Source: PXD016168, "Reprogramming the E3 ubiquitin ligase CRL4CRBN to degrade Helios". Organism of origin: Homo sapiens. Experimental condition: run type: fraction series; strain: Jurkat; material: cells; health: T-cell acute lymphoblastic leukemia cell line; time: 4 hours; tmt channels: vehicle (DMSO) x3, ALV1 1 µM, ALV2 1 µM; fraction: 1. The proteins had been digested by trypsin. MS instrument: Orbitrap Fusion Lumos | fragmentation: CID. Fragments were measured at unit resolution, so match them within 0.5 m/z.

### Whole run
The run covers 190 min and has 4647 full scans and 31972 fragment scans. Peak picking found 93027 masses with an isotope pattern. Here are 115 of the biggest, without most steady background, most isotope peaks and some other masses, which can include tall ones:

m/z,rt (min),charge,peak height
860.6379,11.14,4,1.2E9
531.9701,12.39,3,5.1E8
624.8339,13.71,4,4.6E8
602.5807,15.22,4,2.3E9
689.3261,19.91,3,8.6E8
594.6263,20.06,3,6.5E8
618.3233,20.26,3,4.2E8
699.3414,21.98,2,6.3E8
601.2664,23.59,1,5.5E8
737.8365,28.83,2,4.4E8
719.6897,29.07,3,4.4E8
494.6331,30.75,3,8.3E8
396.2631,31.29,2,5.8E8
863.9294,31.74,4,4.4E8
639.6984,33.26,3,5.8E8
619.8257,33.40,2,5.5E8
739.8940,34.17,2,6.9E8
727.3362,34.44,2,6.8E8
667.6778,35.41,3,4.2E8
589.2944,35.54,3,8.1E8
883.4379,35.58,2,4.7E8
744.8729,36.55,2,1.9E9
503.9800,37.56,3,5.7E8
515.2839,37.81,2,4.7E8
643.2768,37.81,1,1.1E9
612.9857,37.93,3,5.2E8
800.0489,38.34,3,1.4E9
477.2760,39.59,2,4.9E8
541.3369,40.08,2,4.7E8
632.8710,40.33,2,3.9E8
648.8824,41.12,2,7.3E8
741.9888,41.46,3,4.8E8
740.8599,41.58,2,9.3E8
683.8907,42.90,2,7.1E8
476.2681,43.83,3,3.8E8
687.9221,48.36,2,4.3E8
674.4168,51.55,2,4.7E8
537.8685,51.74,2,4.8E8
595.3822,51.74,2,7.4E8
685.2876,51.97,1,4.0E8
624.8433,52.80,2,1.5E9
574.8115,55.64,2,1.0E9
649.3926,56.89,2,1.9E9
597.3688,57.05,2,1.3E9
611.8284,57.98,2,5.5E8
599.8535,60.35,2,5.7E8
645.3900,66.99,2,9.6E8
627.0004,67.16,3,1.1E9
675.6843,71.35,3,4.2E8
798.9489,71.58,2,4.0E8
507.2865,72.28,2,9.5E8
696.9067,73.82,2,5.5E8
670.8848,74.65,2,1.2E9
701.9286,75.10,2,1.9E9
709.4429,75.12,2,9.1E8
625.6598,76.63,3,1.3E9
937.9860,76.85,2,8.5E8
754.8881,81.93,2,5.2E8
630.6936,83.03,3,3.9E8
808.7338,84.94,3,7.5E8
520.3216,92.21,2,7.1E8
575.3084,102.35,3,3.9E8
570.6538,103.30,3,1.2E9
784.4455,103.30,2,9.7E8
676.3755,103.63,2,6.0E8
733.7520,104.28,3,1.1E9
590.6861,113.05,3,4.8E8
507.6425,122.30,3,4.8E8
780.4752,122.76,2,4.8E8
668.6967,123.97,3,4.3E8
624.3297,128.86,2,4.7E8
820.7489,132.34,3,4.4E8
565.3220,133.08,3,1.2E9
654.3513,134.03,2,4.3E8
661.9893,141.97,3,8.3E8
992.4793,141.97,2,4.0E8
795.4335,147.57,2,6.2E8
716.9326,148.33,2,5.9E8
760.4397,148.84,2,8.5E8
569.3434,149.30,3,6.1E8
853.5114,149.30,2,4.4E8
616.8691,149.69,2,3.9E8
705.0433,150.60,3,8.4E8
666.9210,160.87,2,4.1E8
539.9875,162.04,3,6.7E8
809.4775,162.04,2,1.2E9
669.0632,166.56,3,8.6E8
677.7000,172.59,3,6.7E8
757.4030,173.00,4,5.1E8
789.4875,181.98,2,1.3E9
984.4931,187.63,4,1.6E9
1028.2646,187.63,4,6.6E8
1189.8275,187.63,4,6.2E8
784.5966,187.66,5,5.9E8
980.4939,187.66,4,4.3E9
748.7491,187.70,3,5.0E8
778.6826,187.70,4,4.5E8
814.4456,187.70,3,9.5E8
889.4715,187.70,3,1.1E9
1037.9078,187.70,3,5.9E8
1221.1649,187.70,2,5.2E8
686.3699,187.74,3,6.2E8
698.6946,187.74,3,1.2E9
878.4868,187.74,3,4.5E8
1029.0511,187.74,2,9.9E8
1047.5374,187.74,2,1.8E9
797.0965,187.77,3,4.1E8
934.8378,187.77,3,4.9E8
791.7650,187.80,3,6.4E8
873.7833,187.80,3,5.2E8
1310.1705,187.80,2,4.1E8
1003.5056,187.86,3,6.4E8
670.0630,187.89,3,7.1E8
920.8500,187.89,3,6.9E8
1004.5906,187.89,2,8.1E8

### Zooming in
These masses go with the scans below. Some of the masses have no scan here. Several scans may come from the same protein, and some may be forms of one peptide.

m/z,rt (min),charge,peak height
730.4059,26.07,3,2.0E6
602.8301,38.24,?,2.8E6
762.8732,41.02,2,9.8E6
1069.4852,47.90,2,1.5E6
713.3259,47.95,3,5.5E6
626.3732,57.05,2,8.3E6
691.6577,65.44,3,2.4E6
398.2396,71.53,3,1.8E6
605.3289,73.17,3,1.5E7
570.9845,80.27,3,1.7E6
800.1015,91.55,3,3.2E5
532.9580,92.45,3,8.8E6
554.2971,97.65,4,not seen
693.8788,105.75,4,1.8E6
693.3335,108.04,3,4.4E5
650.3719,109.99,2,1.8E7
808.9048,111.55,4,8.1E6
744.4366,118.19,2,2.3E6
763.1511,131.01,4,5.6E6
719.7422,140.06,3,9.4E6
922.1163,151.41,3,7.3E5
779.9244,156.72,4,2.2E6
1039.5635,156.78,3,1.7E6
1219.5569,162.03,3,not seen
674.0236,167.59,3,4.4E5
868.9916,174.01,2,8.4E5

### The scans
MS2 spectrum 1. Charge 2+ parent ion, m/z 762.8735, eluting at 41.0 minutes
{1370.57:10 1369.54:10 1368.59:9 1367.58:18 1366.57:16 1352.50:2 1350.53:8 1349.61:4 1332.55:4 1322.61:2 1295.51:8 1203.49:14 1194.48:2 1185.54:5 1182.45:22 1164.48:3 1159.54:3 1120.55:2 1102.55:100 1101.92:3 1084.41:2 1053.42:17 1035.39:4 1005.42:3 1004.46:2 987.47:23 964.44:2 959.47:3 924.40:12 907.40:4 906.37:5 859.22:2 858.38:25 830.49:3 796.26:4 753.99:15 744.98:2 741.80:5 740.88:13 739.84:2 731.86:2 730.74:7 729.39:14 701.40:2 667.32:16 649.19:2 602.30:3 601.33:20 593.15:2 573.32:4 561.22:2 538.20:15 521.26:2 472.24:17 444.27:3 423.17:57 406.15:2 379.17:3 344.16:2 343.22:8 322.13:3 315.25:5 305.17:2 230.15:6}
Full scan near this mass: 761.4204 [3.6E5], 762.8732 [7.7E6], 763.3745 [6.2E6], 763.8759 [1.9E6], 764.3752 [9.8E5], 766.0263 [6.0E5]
Peak assignments: 322.13 y2, 423.17 y3, 538.20 y4, 667.32 y5, 796.26 y6, 924.40 y7, 1053.42 y8, 1182.45 y9, 343.22 b1, 472.24 b2, 601.33 b3, 729.39 b4, 858.38 b5, 987.47 b6, 1102.55 b7, 1203.49 b8, 1350.53 b9, 305.17 y2-NH3, 406.15 y3-NH3, 521.26 y4-NH3, 906.37 y7-H2O, 1035.39 y8-H2O, 1164.48 y9-H2O, 1185.54 b8-H2O, 1332.55 b9-H2O, 315.25 a1, 444.27 a2, 573.32 a3, 830.49 a5, 959.47 a6, 753.99 precursor-H2O²⁺, 602.30 b3 iso1, 859.22 b5 iso1
Best candidate: [+229.1629]-LEEQEEDTFR (0.99)

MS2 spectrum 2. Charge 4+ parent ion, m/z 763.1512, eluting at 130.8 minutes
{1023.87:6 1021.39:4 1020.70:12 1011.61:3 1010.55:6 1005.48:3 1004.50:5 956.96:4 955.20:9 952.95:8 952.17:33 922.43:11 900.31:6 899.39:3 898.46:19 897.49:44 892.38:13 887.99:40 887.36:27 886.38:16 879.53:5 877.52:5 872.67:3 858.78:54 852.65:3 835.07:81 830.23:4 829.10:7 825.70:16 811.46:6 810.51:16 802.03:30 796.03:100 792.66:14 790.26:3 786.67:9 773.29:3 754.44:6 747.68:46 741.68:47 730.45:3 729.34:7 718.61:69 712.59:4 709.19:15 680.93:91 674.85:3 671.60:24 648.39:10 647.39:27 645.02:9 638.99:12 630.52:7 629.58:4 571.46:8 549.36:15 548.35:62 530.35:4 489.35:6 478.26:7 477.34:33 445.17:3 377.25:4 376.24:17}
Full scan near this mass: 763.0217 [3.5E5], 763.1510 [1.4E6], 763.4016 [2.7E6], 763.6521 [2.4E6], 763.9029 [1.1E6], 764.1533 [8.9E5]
Peak assignments: 376.24 y1, 477.34 y2, 548.35 y3, 647.39 y4, 810.51 y5, 897.49 y6, 1010.55 y7, 638.99 y9²⁺, 955.20 y14²⁺, 729.34 b5, 1004.50 b7, 645.02 b9²⁺, 709.19 b10²⁺, 887.36 b13²⁺, 952.17 b14²⁺, 1020.70 b15²⁺, 680.93 b15³⁺, 718.61 b16³⁺, 747.68 b17³⁺, 802.03 b18³⁺, 835.07 b19³⁺, 858.78 b20³⁺, 892.38 b21³⁺, 530.35 y3-H2O, 879.53 y6-H2O, 377.25 y1 iso1, 478.26 y2 iso1, 549.36 y3 iso1, 648.39 y4 iso1, 730.45 b5 iso1, 811.46 y5 iso1, 898.46 y6 iso1, 1005.48 b7 iso1, 1011.61 y7 iso1
Best candidate: [+229.1629]-SNQVAFQHFQELDEHISYVATK[+229.1629] (0.99)

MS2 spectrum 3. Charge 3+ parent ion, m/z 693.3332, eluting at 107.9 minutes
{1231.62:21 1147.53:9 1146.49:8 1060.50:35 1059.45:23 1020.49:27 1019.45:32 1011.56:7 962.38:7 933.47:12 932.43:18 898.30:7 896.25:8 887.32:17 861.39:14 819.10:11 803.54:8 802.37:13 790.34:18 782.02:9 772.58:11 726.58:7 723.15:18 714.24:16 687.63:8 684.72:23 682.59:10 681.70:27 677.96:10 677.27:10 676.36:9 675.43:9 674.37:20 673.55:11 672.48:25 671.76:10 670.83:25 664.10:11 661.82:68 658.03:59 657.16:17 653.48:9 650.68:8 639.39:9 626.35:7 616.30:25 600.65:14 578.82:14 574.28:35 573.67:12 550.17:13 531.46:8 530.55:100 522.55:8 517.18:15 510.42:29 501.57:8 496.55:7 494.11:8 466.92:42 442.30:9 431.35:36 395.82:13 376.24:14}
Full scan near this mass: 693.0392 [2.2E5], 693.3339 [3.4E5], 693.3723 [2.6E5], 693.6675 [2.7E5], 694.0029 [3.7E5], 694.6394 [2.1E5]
Peak assignments: 517.18 y4, 616.30 y5, 802.37 y7, 962.38 y8, 1059.45 y9, 530.55 y9²⁺, 1146.49 y10, 574.28 y10²⁺, 790.34 b6, 861.39 b7, 431.35 b7²⁺, 932.43 b8, 466.92 b8²⁺, 1019.45 b9, 510.42 b9²⁺, 687.63 precursor-H2O³⁺, 933.47 b8 iso1
Best candidate: [+229.1629]-AGDMADAASPC[+57.0215]SVVNDLR (0.99)

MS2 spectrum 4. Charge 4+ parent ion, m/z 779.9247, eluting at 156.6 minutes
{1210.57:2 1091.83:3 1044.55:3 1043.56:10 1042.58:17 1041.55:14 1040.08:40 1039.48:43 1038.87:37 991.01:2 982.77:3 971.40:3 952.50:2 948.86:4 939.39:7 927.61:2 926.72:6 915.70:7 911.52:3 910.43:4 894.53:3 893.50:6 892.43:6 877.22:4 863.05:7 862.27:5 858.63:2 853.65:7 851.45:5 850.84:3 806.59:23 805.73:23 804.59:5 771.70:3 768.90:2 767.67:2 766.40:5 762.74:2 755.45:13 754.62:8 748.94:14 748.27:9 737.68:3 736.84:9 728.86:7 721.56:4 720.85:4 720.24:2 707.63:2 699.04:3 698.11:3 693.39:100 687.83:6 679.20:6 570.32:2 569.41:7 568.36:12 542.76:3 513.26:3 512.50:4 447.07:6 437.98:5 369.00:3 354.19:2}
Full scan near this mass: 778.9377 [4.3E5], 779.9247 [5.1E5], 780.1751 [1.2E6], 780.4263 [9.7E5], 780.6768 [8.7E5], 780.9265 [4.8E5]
Peak assignments: 805.73 y16²⁺, 862.27 y17²⁺, 1038.87 y20²⁺, 736.84 y21³⁺, 568.36 b3, 1041.55 b8, 754.62 b12²⁺, 806.59 b6-NH3
Best candidate: [+229.1629]-QPIPASSMPQQIGIPTSSLTQVVHSAGR (0.90)

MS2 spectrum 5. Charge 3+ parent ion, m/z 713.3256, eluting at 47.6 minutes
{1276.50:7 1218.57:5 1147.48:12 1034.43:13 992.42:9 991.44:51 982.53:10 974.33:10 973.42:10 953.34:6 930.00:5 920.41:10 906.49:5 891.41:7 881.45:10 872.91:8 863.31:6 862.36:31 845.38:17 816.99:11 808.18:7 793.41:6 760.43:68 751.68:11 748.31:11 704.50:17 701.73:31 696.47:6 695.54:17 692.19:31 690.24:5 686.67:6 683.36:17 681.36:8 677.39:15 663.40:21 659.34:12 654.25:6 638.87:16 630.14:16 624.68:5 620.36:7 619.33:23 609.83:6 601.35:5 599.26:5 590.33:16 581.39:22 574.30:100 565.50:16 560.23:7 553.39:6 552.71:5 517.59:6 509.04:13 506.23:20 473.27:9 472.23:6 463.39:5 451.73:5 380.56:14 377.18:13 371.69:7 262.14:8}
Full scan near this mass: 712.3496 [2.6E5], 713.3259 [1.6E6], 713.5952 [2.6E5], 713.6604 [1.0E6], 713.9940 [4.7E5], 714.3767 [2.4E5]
Peak assignments: 262.14 y2, 377.18 y3, 506.23 y4, 619.33 y5, 748.31 y6, 862.36 y7, 991.44 y8, 552.71 y9²⁺, 1218.57 y10, 609.83 y10²⁺, 659.34 b4, 920.41 b6, 1034.43 b7, 1147.48 b8, 574.30 b8²⁺, 1276.50 b9, 638.87 b9²⁺, 816.99 b12²⁺, 881.45 b13²⁺, 982.53 b15²⁺, 845.38 y7-NH3, 565.50 b8-H2O²⁺, 930.00 b14-H2O²⁺, 760.43 b5 or b11²⁺, 973.42 b15-H2O²⁺ or y8-H2O, 620.36 y5 iso1, 863.31 y7 iso1, 992.42 y8 iso1
Best candidate: [+229.1629]-NNSNTC[+57.0215]NIENELEDSR (0.99)

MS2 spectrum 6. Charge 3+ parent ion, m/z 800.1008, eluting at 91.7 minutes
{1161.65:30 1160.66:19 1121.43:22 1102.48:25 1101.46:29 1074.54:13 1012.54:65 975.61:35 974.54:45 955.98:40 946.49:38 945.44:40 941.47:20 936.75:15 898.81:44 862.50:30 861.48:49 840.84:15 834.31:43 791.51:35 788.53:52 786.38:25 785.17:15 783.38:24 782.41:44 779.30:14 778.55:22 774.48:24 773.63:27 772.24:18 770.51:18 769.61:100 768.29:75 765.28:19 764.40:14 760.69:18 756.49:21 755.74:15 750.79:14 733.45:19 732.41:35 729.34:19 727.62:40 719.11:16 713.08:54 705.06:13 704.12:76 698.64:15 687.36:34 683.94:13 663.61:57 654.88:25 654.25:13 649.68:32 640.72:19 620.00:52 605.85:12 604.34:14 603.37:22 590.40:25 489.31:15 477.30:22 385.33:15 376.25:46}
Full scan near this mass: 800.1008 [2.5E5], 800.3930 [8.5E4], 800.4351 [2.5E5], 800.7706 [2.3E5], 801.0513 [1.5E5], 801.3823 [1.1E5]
Peak assignments: 376.25 y1, 489.31 y2, 603.37 y3, 732.41 y4, 861.48 y5, 974.54 y6, 1160.66 y8, 649.68 y9²⁺, 727.62 y11²⁺, 785.17 y12²⁺, 945.44 b6, 1101.46 b8, 620.00 b9²⁺, 663.61 b10²⁺, 713.08 b11²⁺, 769.61 b12²⁺, 834.31 b13²⁺, 898.81 b14²⁺, 733.45 y4 iso1, 862.50 y5 iso1, 975.61 y6 iso1, 1102.48 b8 iso1
Best candidate: [+229.1629]-QLTEEDGVHSVIEENIK[+229.1629] (0.99)

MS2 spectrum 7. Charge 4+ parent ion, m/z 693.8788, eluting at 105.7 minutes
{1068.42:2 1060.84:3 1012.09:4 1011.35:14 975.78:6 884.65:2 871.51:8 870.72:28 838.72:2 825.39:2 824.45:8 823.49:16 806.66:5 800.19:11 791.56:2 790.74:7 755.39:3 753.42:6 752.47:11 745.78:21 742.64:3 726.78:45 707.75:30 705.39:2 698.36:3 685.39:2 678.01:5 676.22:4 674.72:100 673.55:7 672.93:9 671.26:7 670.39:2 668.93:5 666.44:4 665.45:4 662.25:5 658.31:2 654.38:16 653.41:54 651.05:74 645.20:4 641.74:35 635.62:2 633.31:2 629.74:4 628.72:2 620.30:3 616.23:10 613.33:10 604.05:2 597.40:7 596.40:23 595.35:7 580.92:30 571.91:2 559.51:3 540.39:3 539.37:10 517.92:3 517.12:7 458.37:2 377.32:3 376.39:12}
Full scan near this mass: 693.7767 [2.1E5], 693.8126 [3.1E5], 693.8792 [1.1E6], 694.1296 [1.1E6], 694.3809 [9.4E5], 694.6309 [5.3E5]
Peak assignments: 376.39 y1, 539.37 y2, 596.40 y3, 653.41 y4, 752.47 y5, 823.49 y6, 870.72 b13²⁺, 580.92 b13³⁺, 613.33 b14³⁺, 651.05 b15³⁺, 1011.35 b16²⁺, 674.72 b16³⁺, 707.75 b17³⁺, 726.78 b18³⁺, 745.78 b19³⁺, 377.32 y1 iso1, 540.39 y2 iso1, 597.40 y3 iso1, 654.38 y4 iso1, 753.42 y5 iso1, 824.45 y6 iso1
Best candidate: [+229.1629]-IVGEYLTGM[+15.9949]HHQQPIAVGGYK[+229.1629] (0.99)

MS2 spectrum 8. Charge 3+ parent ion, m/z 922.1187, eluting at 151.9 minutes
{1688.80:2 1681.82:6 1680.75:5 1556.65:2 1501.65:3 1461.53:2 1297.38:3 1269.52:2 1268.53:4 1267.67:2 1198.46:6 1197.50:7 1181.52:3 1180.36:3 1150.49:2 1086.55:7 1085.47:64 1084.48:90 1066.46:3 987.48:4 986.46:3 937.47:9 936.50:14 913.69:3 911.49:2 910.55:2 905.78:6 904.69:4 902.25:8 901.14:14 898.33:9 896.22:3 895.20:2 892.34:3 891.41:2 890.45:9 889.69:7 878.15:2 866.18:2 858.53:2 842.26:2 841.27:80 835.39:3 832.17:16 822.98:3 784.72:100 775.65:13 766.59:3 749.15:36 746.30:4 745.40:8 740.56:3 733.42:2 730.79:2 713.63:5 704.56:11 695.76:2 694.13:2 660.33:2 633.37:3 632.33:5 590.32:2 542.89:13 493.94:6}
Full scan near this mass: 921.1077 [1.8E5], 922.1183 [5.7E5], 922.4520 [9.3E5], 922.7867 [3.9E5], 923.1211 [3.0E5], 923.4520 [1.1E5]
Peak assignments: 890.45 y8, 987.48 y9, 1084.48 y10, 542.89 y10²⁺, 1197.50 y11, 1268.53 y12, 590.32 b4, 835.39 b7, 936.50 b8, 1267.67 b11, 713.63 b13²⁺, 749.15 b14²⁺, 784.72 b15²⁺, 1680.75 b16, 841.27 b16²⁺, 986.46 y10-H3PO4, 1066.46 y10-H2O, 493.94 y10-H3PO4²⁺, 704.56 b13-H2O²⁺, 775.65 b15-H2O²⁺, 832.17 b16-H2O²⁺, 891.41 y8 iso1, 937.47 b8 iso1, 1085.47 y10 iso1, 1198.46 y11 iso1, 1269.52 y12 iso1
Best candidate: [+229.1629]-VSSSSGTTPFSSAAALPPGSYAS[+79.9663]LGR (0.70); or [+229.1629]-VSSSSGTTPFSSAAALPPGS[+79.9663]YASLGR (0.10); or [+229.1629]-VSSSSGTTPFSSAAALPPGSY[+79.9663]ASLGR (0.10)

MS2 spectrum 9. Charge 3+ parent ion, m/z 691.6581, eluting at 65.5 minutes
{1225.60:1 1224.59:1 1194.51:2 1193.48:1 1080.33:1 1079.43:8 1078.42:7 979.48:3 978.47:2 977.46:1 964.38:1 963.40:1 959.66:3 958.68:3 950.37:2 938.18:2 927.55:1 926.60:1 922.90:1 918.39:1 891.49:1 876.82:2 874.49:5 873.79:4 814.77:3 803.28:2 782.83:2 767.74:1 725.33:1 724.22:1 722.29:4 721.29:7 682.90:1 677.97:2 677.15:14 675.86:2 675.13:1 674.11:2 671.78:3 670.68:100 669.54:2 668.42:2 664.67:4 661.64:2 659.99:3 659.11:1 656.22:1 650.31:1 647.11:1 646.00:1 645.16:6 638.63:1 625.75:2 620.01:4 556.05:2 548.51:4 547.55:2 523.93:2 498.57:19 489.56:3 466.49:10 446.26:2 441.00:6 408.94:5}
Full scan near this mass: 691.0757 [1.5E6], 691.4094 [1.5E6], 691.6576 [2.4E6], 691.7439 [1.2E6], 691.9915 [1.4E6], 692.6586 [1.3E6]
Peak assignments: 441.00 y7²⁺, 498.57 y8²⁺, 556.05 y9²⁺, 677.15 y11²⁺, 446.26 b2, 721.29 b4, 1078.42 b7, 978.47 y8-NH3, 722.29 b4 iso1
Best candidate: [+229.1629]-TDC[+57.0215]DIEDDRLAAM[+15.9949]FR (0.99)

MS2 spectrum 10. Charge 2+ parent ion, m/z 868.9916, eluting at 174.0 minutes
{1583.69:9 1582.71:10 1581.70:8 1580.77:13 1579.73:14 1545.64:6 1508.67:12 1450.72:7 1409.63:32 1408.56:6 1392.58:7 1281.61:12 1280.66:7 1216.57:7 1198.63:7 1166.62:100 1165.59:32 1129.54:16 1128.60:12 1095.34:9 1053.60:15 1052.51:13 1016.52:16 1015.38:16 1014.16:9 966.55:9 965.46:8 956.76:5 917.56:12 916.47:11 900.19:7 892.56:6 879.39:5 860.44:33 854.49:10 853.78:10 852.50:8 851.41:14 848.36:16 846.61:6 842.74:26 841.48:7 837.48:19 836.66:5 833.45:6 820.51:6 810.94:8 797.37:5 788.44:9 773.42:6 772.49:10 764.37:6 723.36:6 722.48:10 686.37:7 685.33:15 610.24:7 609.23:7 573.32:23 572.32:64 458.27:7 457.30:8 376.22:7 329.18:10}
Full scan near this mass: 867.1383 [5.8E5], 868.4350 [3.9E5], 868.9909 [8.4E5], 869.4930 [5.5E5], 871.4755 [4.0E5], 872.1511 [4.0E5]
Peak assignments: 609.23 y5, 722.48 y6, 965.46 y9, 1052.51 y10, 1165.59 y11, 1280.66 y12, 1408.56 y13, 329.18 b1, 457.30 b2, 572.32 b3, 685.33 b4, 772.49 b5, 916.47 b7, 1015.38 b8, 1128.60 b9, 841.48 b6-H2O, 1198.63 b10-NH3, 573.32 b3 iso1, 686.37 b4 iso1, 723.36 y6 iso1, 773.42 b5 iso1
Best candidate: [+229.1629]-VQDLSSGVLSFSLR (0.99)

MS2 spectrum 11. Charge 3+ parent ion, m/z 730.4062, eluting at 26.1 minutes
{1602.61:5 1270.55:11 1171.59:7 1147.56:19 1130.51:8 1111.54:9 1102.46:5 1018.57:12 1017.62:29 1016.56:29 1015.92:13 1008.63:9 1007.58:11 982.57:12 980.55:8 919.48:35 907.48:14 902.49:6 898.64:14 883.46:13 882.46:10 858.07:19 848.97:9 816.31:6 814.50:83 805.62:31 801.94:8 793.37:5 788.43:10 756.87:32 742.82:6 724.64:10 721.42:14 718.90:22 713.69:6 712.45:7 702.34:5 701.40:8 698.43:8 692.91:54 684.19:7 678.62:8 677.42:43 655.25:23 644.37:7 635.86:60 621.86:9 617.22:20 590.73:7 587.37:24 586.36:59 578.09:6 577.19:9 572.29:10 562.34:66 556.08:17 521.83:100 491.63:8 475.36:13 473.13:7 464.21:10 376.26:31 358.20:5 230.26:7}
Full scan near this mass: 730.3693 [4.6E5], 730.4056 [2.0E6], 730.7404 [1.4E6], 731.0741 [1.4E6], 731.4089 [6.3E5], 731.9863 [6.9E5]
Peak assignments: 376.26 y1, 475.36 y2, 562.34 y3, 677.42 y4, 919.48 y6, 1147.56 y8, 1602.61 y12, 801.94 y12²⁺, 464.21 b4²⁺, 521.83 b5²⁺, 1171.59 b6, 586.36 b6²⁺, 1270.55 b7, 635.86 b7²⁺, 692.91 b8²⁺, 756.87 b9²⁺, 814.50 b10²⁺, 858.07 b11²⁺, 907.48 b12²⁺, 358.20 y1-H2O, 788.43 y5-NH3, 902.49 y6-NH3, 1130.51 y8-NH3, 848.97 b11-H2O²⁺, 898.64 b12-H2O²⁺, 805.62 y5 or b10-H2O²⁺, 724.64 precursor-H2O³⁺, 678.62 y4 iso1
Best candidate: [+229.1629]-K[+229.1629]PNEDEVNQDSVK[+229.1629] (0.99)

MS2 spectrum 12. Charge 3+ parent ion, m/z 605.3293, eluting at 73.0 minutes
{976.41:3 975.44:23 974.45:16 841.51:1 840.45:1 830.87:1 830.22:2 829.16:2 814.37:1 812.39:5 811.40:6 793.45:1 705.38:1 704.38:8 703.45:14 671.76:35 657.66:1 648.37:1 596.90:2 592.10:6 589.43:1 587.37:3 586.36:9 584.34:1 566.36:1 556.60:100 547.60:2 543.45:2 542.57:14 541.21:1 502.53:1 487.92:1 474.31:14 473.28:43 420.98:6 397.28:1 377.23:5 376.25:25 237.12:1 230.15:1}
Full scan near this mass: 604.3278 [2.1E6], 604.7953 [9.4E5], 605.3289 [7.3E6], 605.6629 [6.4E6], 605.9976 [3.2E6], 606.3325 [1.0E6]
Peak assignments: 376.25 y1, 473.28 y2, 703.45 y4, 840.45 y5, 420.98 y5²⁺, 811.40 b5, 974.45 b6, 556.60 b7²⁺, 671.76 b9²⁺, 586.36 y3-H2O, 596.90 b8-H2O²⁺, 377.23 y1 iso1, 474.31 y2 iso1, 704.38 y4 iso1
Best candidate: [+229.1629]-YAPSYYHVMPK[+229.1629] (0.99)

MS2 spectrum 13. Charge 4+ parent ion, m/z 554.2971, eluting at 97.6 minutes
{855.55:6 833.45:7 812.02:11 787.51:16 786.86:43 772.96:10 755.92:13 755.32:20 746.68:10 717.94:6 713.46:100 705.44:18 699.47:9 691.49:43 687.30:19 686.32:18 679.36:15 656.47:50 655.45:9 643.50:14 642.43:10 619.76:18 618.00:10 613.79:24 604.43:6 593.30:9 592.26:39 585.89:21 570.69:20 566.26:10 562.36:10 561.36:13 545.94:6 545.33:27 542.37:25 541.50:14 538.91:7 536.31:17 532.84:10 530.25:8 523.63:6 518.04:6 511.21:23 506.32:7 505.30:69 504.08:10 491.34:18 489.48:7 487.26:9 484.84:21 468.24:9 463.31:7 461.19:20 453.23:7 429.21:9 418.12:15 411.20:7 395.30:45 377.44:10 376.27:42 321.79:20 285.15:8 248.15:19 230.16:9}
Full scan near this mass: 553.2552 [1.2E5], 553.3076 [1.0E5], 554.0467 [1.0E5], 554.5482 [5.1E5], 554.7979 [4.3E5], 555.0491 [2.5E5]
Peak assignments: -
Best candidate: no peptide assigned

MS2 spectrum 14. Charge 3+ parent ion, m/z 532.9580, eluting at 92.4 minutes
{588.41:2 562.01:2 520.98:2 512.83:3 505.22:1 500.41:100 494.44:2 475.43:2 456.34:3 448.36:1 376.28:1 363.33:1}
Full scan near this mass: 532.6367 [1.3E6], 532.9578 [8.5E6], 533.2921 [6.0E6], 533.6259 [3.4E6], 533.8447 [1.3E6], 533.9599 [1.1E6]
Peak assignments: 475.43 y2, 512.83 b8-H3PO4²⁺, 500.41 precursor-H3PO4³⁺
Best candidate: [+229.1629]-SS[+79.9663]MSGLHLVK[+229.1629] (0.30); or [+229.1629]-SSMS[+79.9663]GLHLVK[+229.1629] (0.30); or [+229.1629]-S[+79.9663]SMSGLHLVK[+229.1629] (0.25)

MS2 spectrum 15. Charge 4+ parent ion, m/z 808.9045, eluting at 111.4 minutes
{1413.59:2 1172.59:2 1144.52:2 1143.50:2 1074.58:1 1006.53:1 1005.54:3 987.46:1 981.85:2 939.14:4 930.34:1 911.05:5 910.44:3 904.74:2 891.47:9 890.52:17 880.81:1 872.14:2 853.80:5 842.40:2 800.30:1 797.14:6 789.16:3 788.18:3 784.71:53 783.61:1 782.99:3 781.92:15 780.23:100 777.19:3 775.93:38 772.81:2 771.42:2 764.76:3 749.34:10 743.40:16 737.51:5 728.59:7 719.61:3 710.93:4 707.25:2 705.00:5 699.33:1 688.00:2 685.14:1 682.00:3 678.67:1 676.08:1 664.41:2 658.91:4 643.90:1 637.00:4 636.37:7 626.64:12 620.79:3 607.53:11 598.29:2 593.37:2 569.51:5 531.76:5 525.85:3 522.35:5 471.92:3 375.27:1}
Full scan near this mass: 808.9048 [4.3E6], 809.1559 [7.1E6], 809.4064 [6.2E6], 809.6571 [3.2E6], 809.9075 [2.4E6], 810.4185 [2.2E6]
Peak assignments: 522.35 y4, 664.41 y6, 890.52 y8, 1005.54 y9, 1413.59 y13, 471.92 b4²⁺, 636.37 b7²⁺, 728.59 b9²⁺, 797.14 b10²⁺, 910.44 b12²⁺, 607.53 b12³⁺, 939.14 b13²⁺, 626.64 b13³⁺, 743.40 b16³⁺, 781.92 b17³⁺, 710.93 b16-H3PO4³⁺, 749.34 b17-H3PO4³⁺, 775.93 b17-H2O³⁺, 784.71 precursor-H3PO4⁴⁺, 891.47 y8 iso1, 1006.53 y9 iso1
Best candidate: [+229.1629]-EK[+229.1629]PELSEPSHLNGPSS[+79.9663]DPEAAFLSR (0.80); or [+229.1629]-EK[+229.1629]PELSEPSHLNGPS[+79.9663]SDPEAAFLSR (0.15)

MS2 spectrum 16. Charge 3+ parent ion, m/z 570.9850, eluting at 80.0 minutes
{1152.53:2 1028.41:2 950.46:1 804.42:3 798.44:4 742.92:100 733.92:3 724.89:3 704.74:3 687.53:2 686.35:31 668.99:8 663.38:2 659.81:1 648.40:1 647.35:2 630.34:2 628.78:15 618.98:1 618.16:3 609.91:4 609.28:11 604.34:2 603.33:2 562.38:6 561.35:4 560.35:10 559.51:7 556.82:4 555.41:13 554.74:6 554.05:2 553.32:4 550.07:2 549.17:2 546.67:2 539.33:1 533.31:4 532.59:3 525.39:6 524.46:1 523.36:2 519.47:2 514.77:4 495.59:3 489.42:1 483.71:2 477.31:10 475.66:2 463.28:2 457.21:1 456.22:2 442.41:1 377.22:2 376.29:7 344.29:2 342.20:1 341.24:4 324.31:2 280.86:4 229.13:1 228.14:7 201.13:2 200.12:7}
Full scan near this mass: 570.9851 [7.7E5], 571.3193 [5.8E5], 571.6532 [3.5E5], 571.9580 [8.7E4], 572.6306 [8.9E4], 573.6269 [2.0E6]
Peak assignments: 376.29 y1, 463.28 y2, 560.35 y3, 280.86 y3²⁺, 647.35 y4, 554.74 y8²⁺, 628.78 y9²⁺, 686.35 y10²⁺, 228.14 b2, 341.24 b3, 456.22 b4, 200.12 a2, 377.22 y1 iso1, 561.35 y3 iso1
Best candidate: NILDFPQHVSPSK[+229.1629] (0.99)

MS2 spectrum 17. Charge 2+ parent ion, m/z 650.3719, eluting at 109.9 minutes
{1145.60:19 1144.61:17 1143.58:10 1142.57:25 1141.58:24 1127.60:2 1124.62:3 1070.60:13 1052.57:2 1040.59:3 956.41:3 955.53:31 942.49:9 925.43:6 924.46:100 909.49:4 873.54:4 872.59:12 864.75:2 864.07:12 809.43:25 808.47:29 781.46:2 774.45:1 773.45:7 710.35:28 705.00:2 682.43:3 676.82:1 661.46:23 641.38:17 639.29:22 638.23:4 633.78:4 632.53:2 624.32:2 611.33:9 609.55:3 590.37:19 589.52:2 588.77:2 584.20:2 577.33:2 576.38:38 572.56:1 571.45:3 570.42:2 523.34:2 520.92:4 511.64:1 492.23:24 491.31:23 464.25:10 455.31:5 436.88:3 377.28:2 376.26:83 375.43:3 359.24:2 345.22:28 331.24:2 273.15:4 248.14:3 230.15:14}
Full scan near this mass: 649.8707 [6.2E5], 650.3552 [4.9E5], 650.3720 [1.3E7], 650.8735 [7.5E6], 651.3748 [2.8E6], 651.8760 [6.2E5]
Peak assignments: 376.26 y1, 491.31 y2, 590.37 y3, 661.46 y4, 808.47 y5, 955.53 y6, 345.22 b1, 492.23 b2, 639.29 b3, 710.35 b4, 924.46 b6, 359.24 y1-NH3, 464.25 a2, 611.33 a3, 682.43 a4, 781.46 a5, 641.38 precursor-H2O²⁺, 377.28 y1 iso1, 925.43 b6 iso1, 956.41 y6 iso1
Best candidate: [+229.1629]-DFFAVDK[+229.1629] (0.99)

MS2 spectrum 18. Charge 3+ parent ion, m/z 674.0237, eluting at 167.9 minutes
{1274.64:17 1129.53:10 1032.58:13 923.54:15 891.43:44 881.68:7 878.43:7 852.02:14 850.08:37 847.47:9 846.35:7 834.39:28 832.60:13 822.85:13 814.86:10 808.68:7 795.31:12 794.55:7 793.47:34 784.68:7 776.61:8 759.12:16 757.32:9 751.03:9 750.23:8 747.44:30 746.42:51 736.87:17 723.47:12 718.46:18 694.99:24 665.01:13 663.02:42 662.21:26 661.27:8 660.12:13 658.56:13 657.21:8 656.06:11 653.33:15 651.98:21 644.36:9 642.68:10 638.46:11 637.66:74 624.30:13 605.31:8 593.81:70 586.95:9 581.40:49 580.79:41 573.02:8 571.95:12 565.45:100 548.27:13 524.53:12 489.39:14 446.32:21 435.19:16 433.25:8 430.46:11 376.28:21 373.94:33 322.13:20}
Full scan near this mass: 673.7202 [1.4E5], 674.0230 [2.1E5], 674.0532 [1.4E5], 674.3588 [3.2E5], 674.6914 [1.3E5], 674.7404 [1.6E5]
Peak assignments: 322.13 y2, 435.19 y3, 548.27 y4, 718.46 y6, 878.43 y7, 1032.58 y9, 1129.53 y10, 565.45 y10²⁺, 593.81 y11²⁺, 605.31 b3, 834.39 b5, 891.43 b6, 571.95 b9²⁺, 651.98 b10²⁺, 736.87 b12²⁺, 793.47 b13²⁺, 850.08 b14²⁺, 923.54 b15²⁺, 644.36 y5-NH3
Best candidate: [+229.1629]-M[+15.9949]LDTQGPPGC[+57.0215]GLLLFR (0.99)

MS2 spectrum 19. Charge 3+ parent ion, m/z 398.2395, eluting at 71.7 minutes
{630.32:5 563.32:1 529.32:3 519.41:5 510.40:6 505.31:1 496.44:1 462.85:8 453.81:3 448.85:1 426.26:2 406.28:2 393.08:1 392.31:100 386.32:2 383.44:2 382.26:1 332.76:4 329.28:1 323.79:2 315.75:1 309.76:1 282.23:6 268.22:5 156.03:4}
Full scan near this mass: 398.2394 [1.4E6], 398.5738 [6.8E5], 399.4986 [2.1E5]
Peak assignments: 156.03 y1, 529.32 y4, 630.32 y5, 426.26 b2, 282.23 b3²⁺, 332.76 b4²⁺, 462.85 b6²⁺, 519.41 b7²⁺, 453.81 b6-H2O²⁺, 510.40 b7-H2O²⁺, 392.31 precursor-H2O³⁺
Best candidate: [+229.1629]-VPHTFLIH (0.99)

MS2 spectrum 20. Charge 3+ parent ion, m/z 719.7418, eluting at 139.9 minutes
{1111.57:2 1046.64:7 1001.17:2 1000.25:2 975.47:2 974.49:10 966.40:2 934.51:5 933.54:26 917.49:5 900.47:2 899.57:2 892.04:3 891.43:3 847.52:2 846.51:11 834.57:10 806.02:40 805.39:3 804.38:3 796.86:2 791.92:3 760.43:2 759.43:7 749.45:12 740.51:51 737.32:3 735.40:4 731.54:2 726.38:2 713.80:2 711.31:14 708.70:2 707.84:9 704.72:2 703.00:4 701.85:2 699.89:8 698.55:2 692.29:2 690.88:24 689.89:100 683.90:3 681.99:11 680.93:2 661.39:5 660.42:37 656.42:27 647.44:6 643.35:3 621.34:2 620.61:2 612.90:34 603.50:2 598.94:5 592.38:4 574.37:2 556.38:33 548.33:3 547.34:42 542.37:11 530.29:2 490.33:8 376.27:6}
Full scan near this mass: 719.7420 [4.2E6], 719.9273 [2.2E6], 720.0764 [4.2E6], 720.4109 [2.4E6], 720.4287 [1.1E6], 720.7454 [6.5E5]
Peak assignments: 376.27 y1, 490.33 y2, 547.34 y3, 660.42 y4, 759.43 y5, 846.51 y6, 933.54 y7, 1046.64 y8, 592.38 y9²⁺, 804.38 b5, 917.49 b6, 974.49 b7, 1111.57 b8, 556.38 b8²⁺, 612.90 b9²⁺, 656.42 b10²⁺, 699.89 b11²⁺, 749.45 b12²⁺, 806.02 b13²⁺, 834.57 b14²⁺, 643.35 y4-NH3, 740.51 b12-H2O²⁺, 548.33 y3 iso1, 661.39 y4 iso1, 760.43 y5 iso1, 847.52 y6 iso1, 934.51 y7 iso1, 975.47 b7 iso1
Best candidate: [+229.1629]-EAC[+57.0215]ITLGHLSSVLGNK[+229.1629] (0.99)

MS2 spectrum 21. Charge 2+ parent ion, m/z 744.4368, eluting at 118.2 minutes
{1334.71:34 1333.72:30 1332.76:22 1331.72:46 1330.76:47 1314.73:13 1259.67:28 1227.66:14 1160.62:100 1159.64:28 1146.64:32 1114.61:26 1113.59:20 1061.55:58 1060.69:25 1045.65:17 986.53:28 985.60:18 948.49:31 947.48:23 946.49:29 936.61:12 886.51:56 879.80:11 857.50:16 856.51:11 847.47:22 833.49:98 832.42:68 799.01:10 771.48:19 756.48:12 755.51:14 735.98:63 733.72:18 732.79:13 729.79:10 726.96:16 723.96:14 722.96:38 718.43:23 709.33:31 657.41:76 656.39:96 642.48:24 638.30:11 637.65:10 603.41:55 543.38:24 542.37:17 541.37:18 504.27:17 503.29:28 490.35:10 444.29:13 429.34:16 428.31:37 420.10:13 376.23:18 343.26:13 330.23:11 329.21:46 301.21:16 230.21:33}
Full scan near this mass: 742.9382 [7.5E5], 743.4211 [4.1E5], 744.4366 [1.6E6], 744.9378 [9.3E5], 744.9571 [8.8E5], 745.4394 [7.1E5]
Peak assignments: 503.29 y4, 832.42 y7, 947.48 y8, 1060.69 y9, 1159.64 y10, 329.21 b1, 428.31 b2, 541.37 b3, 656.39 b4, 755.51 b5, 856.51 b6, 985.60 b7, 1113.59 b8, 638.30 b4-H2O, 301.21 a1
Best candidate: [+229.1629]-VVLDVTEQISR (0.99)

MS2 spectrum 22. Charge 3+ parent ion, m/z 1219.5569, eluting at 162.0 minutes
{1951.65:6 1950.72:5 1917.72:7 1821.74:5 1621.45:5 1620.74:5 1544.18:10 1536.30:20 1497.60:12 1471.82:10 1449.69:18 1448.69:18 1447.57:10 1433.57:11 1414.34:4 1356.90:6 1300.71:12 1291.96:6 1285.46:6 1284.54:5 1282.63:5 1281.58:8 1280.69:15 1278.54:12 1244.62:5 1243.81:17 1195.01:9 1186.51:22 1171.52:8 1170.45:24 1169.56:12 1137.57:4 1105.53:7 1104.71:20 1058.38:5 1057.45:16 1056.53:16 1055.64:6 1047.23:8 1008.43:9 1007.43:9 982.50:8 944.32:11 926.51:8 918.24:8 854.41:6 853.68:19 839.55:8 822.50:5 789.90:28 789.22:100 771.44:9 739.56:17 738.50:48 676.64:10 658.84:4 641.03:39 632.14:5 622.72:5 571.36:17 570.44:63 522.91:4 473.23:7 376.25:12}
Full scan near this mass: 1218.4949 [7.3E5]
Peak assignments: -
Best candidate: none found

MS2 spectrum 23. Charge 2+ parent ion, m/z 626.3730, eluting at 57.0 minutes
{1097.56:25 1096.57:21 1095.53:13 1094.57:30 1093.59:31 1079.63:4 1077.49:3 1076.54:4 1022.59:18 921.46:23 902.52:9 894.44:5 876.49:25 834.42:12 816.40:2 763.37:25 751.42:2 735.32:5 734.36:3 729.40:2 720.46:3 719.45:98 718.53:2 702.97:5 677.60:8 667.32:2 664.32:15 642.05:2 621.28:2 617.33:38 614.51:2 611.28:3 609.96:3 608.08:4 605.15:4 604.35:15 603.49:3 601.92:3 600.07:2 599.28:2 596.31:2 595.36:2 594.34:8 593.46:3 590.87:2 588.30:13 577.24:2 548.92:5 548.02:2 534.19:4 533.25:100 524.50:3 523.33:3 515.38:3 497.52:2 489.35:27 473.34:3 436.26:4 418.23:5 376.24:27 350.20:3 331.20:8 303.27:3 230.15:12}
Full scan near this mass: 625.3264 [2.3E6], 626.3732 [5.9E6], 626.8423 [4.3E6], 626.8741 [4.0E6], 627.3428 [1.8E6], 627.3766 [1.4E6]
Peak assignments: 376.24 y1, 489.35 y2, 588.30 y3, 719.45 y4, 834.42 y5, 921.46 y6, 331.20 b1, 418.23 b2, 533.25 b3, 664.32 b4, 763.37 b5, 876.49 b6, 816.40 y5-H2O, 515.38 b3-H2O, 303.27 a1, 735.32 a5, 617.33 precursor-H2O²⁺, 534.19 b3 iso1, 720.46 y4 iso1
Best candidate: [+229.1629]-TSDMVLK[+229.1629] (0.99)

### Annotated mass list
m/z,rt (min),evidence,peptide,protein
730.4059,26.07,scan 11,[+229.1629]-K[+229.1629]PNEDEVNQDSVK[+229.1629],KIAA1143
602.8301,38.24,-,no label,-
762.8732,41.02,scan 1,[+229.1629]-LEEQEEDTFR,ATAD2
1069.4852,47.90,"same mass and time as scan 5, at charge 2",[+229.1629]-NNSNTC[+57.0215]NIENELEDSR,ATAD2
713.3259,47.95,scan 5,[+229.1629]-NNSNTC[+57.0215]NIENELEDSR,ATAD2
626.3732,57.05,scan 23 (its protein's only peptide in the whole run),[+229.1629]-TSDMVLK[+229.1629],NSL1 (rests on one peptide)
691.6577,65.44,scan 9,[+229.1629]-TDC[+57.0215]DIEDDRLAAM[+15.9949]FR,ACACA
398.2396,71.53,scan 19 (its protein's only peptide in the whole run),[+229.1629]-VPHTFLIH,PRKD2 (rests on one peptide)
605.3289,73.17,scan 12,[+229.1629]-YAPSYYHVMPK[+229.1629],ATAD2
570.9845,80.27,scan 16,NILDFPQHVSPSK[+229.1629],THOP1
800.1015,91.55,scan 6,[+229.1629]-QLTEEDGVHSVIEENIK[+229.1629],ACACA
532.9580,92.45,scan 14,[+229.1629]-SS[+79.9663]MSGLHLVK[+229.1629] (site uncertain),ACACA
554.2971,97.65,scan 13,no label,-
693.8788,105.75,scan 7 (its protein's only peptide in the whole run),[+229.1629]-IVGEYLTGM[+15.9949]HHQQPIAVGGYK[+229.1629],PDP1 (rests on one peptide)
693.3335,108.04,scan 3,[+229.1629]-AGDMADAASPC[+57.0215]SVVNDLR,THOP1
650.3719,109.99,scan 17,[+229.1629]-DFFAVDK[+229.1629],NCAPD3
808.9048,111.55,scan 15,[+229.1629]-EK[+229.1629]PELSEPSHLNGPSS[+79.9663]DPEAAFLSR (site uncertain),WNK1
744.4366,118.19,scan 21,[+229.1629]-VVLDVTEQISR,TAF1C
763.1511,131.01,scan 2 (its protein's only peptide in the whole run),[+229.1629]-SNQVAFQHFQELDEHISYVATK[+229.1629],EXOC5 (rests on one peptide)
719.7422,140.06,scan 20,[+229.1629]-EAC[+57.0215]ITLGHLSSVLGNK[+229.1629],CLASP1
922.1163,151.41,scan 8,[+229.1629]-VSSSSGTTPFSSAAALPPGSYAS[+79.9663]LGR (site uncertain),CLASP1
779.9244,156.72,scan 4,[+229.1629]-QPIPASSMPQQIGIPTSSLTQVVHSAGR,WNK1
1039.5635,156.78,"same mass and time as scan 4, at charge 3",[+229.1629]-QPIPASSMPQQIGIPTSSLTQVVHSAGR,WNK1
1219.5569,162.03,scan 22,no label,-
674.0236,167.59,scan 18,[+229.1629]-M[+15.9949]LDTQGPPGC[+57.0215]GLLLFR,TAF1C
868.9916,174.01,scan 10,[+229.1629]-VQDLSSGVLSFSLR,BRAT1

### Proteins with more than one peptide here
- Scans 1, 5 and 12: 3 peptides of ATPase family AAA domain-containing protein 2 (ATAD2, Q6PL18). These scans cover residues 978-987, 1118-1128 and 1241-1256 of its 1390 residues.
- Scans 3 and 16: 2 peptides of Thimet oligopeptidase (THOP1, P52888). These scans cover residues 8-25 and 80-92 of its 689 residues.
- Scans 4 and 15: 2 peptides of Serine/threonine-protein kinase WNK1 (WNK1, Q9H4A3). These scans cover residues 1229-1256 and 1997-2021 of its 2382 residues.
- Scans 6, 9 and 14: 3 peptides of Acetyl-CoA carboxylase 1 (ACACA, Q13085). These scans cover residues 77-86, 1295-1309 and 2277-2293 of its 2346 residues.
- Scans 8 and 20: 2 peptides of CLIP-associating protein 1 (CLASP1, Q7Z460). These scans cover residues 387-402 and 614-639 of its 1538 residues.
- Scans 18 and 21: 2 peptides of TATA box-binding protein-associated factor RNA polymerase I subunit C (TAF1C, Q15572). These scans cover residues 99-109 and 410-425 of its 869 residues.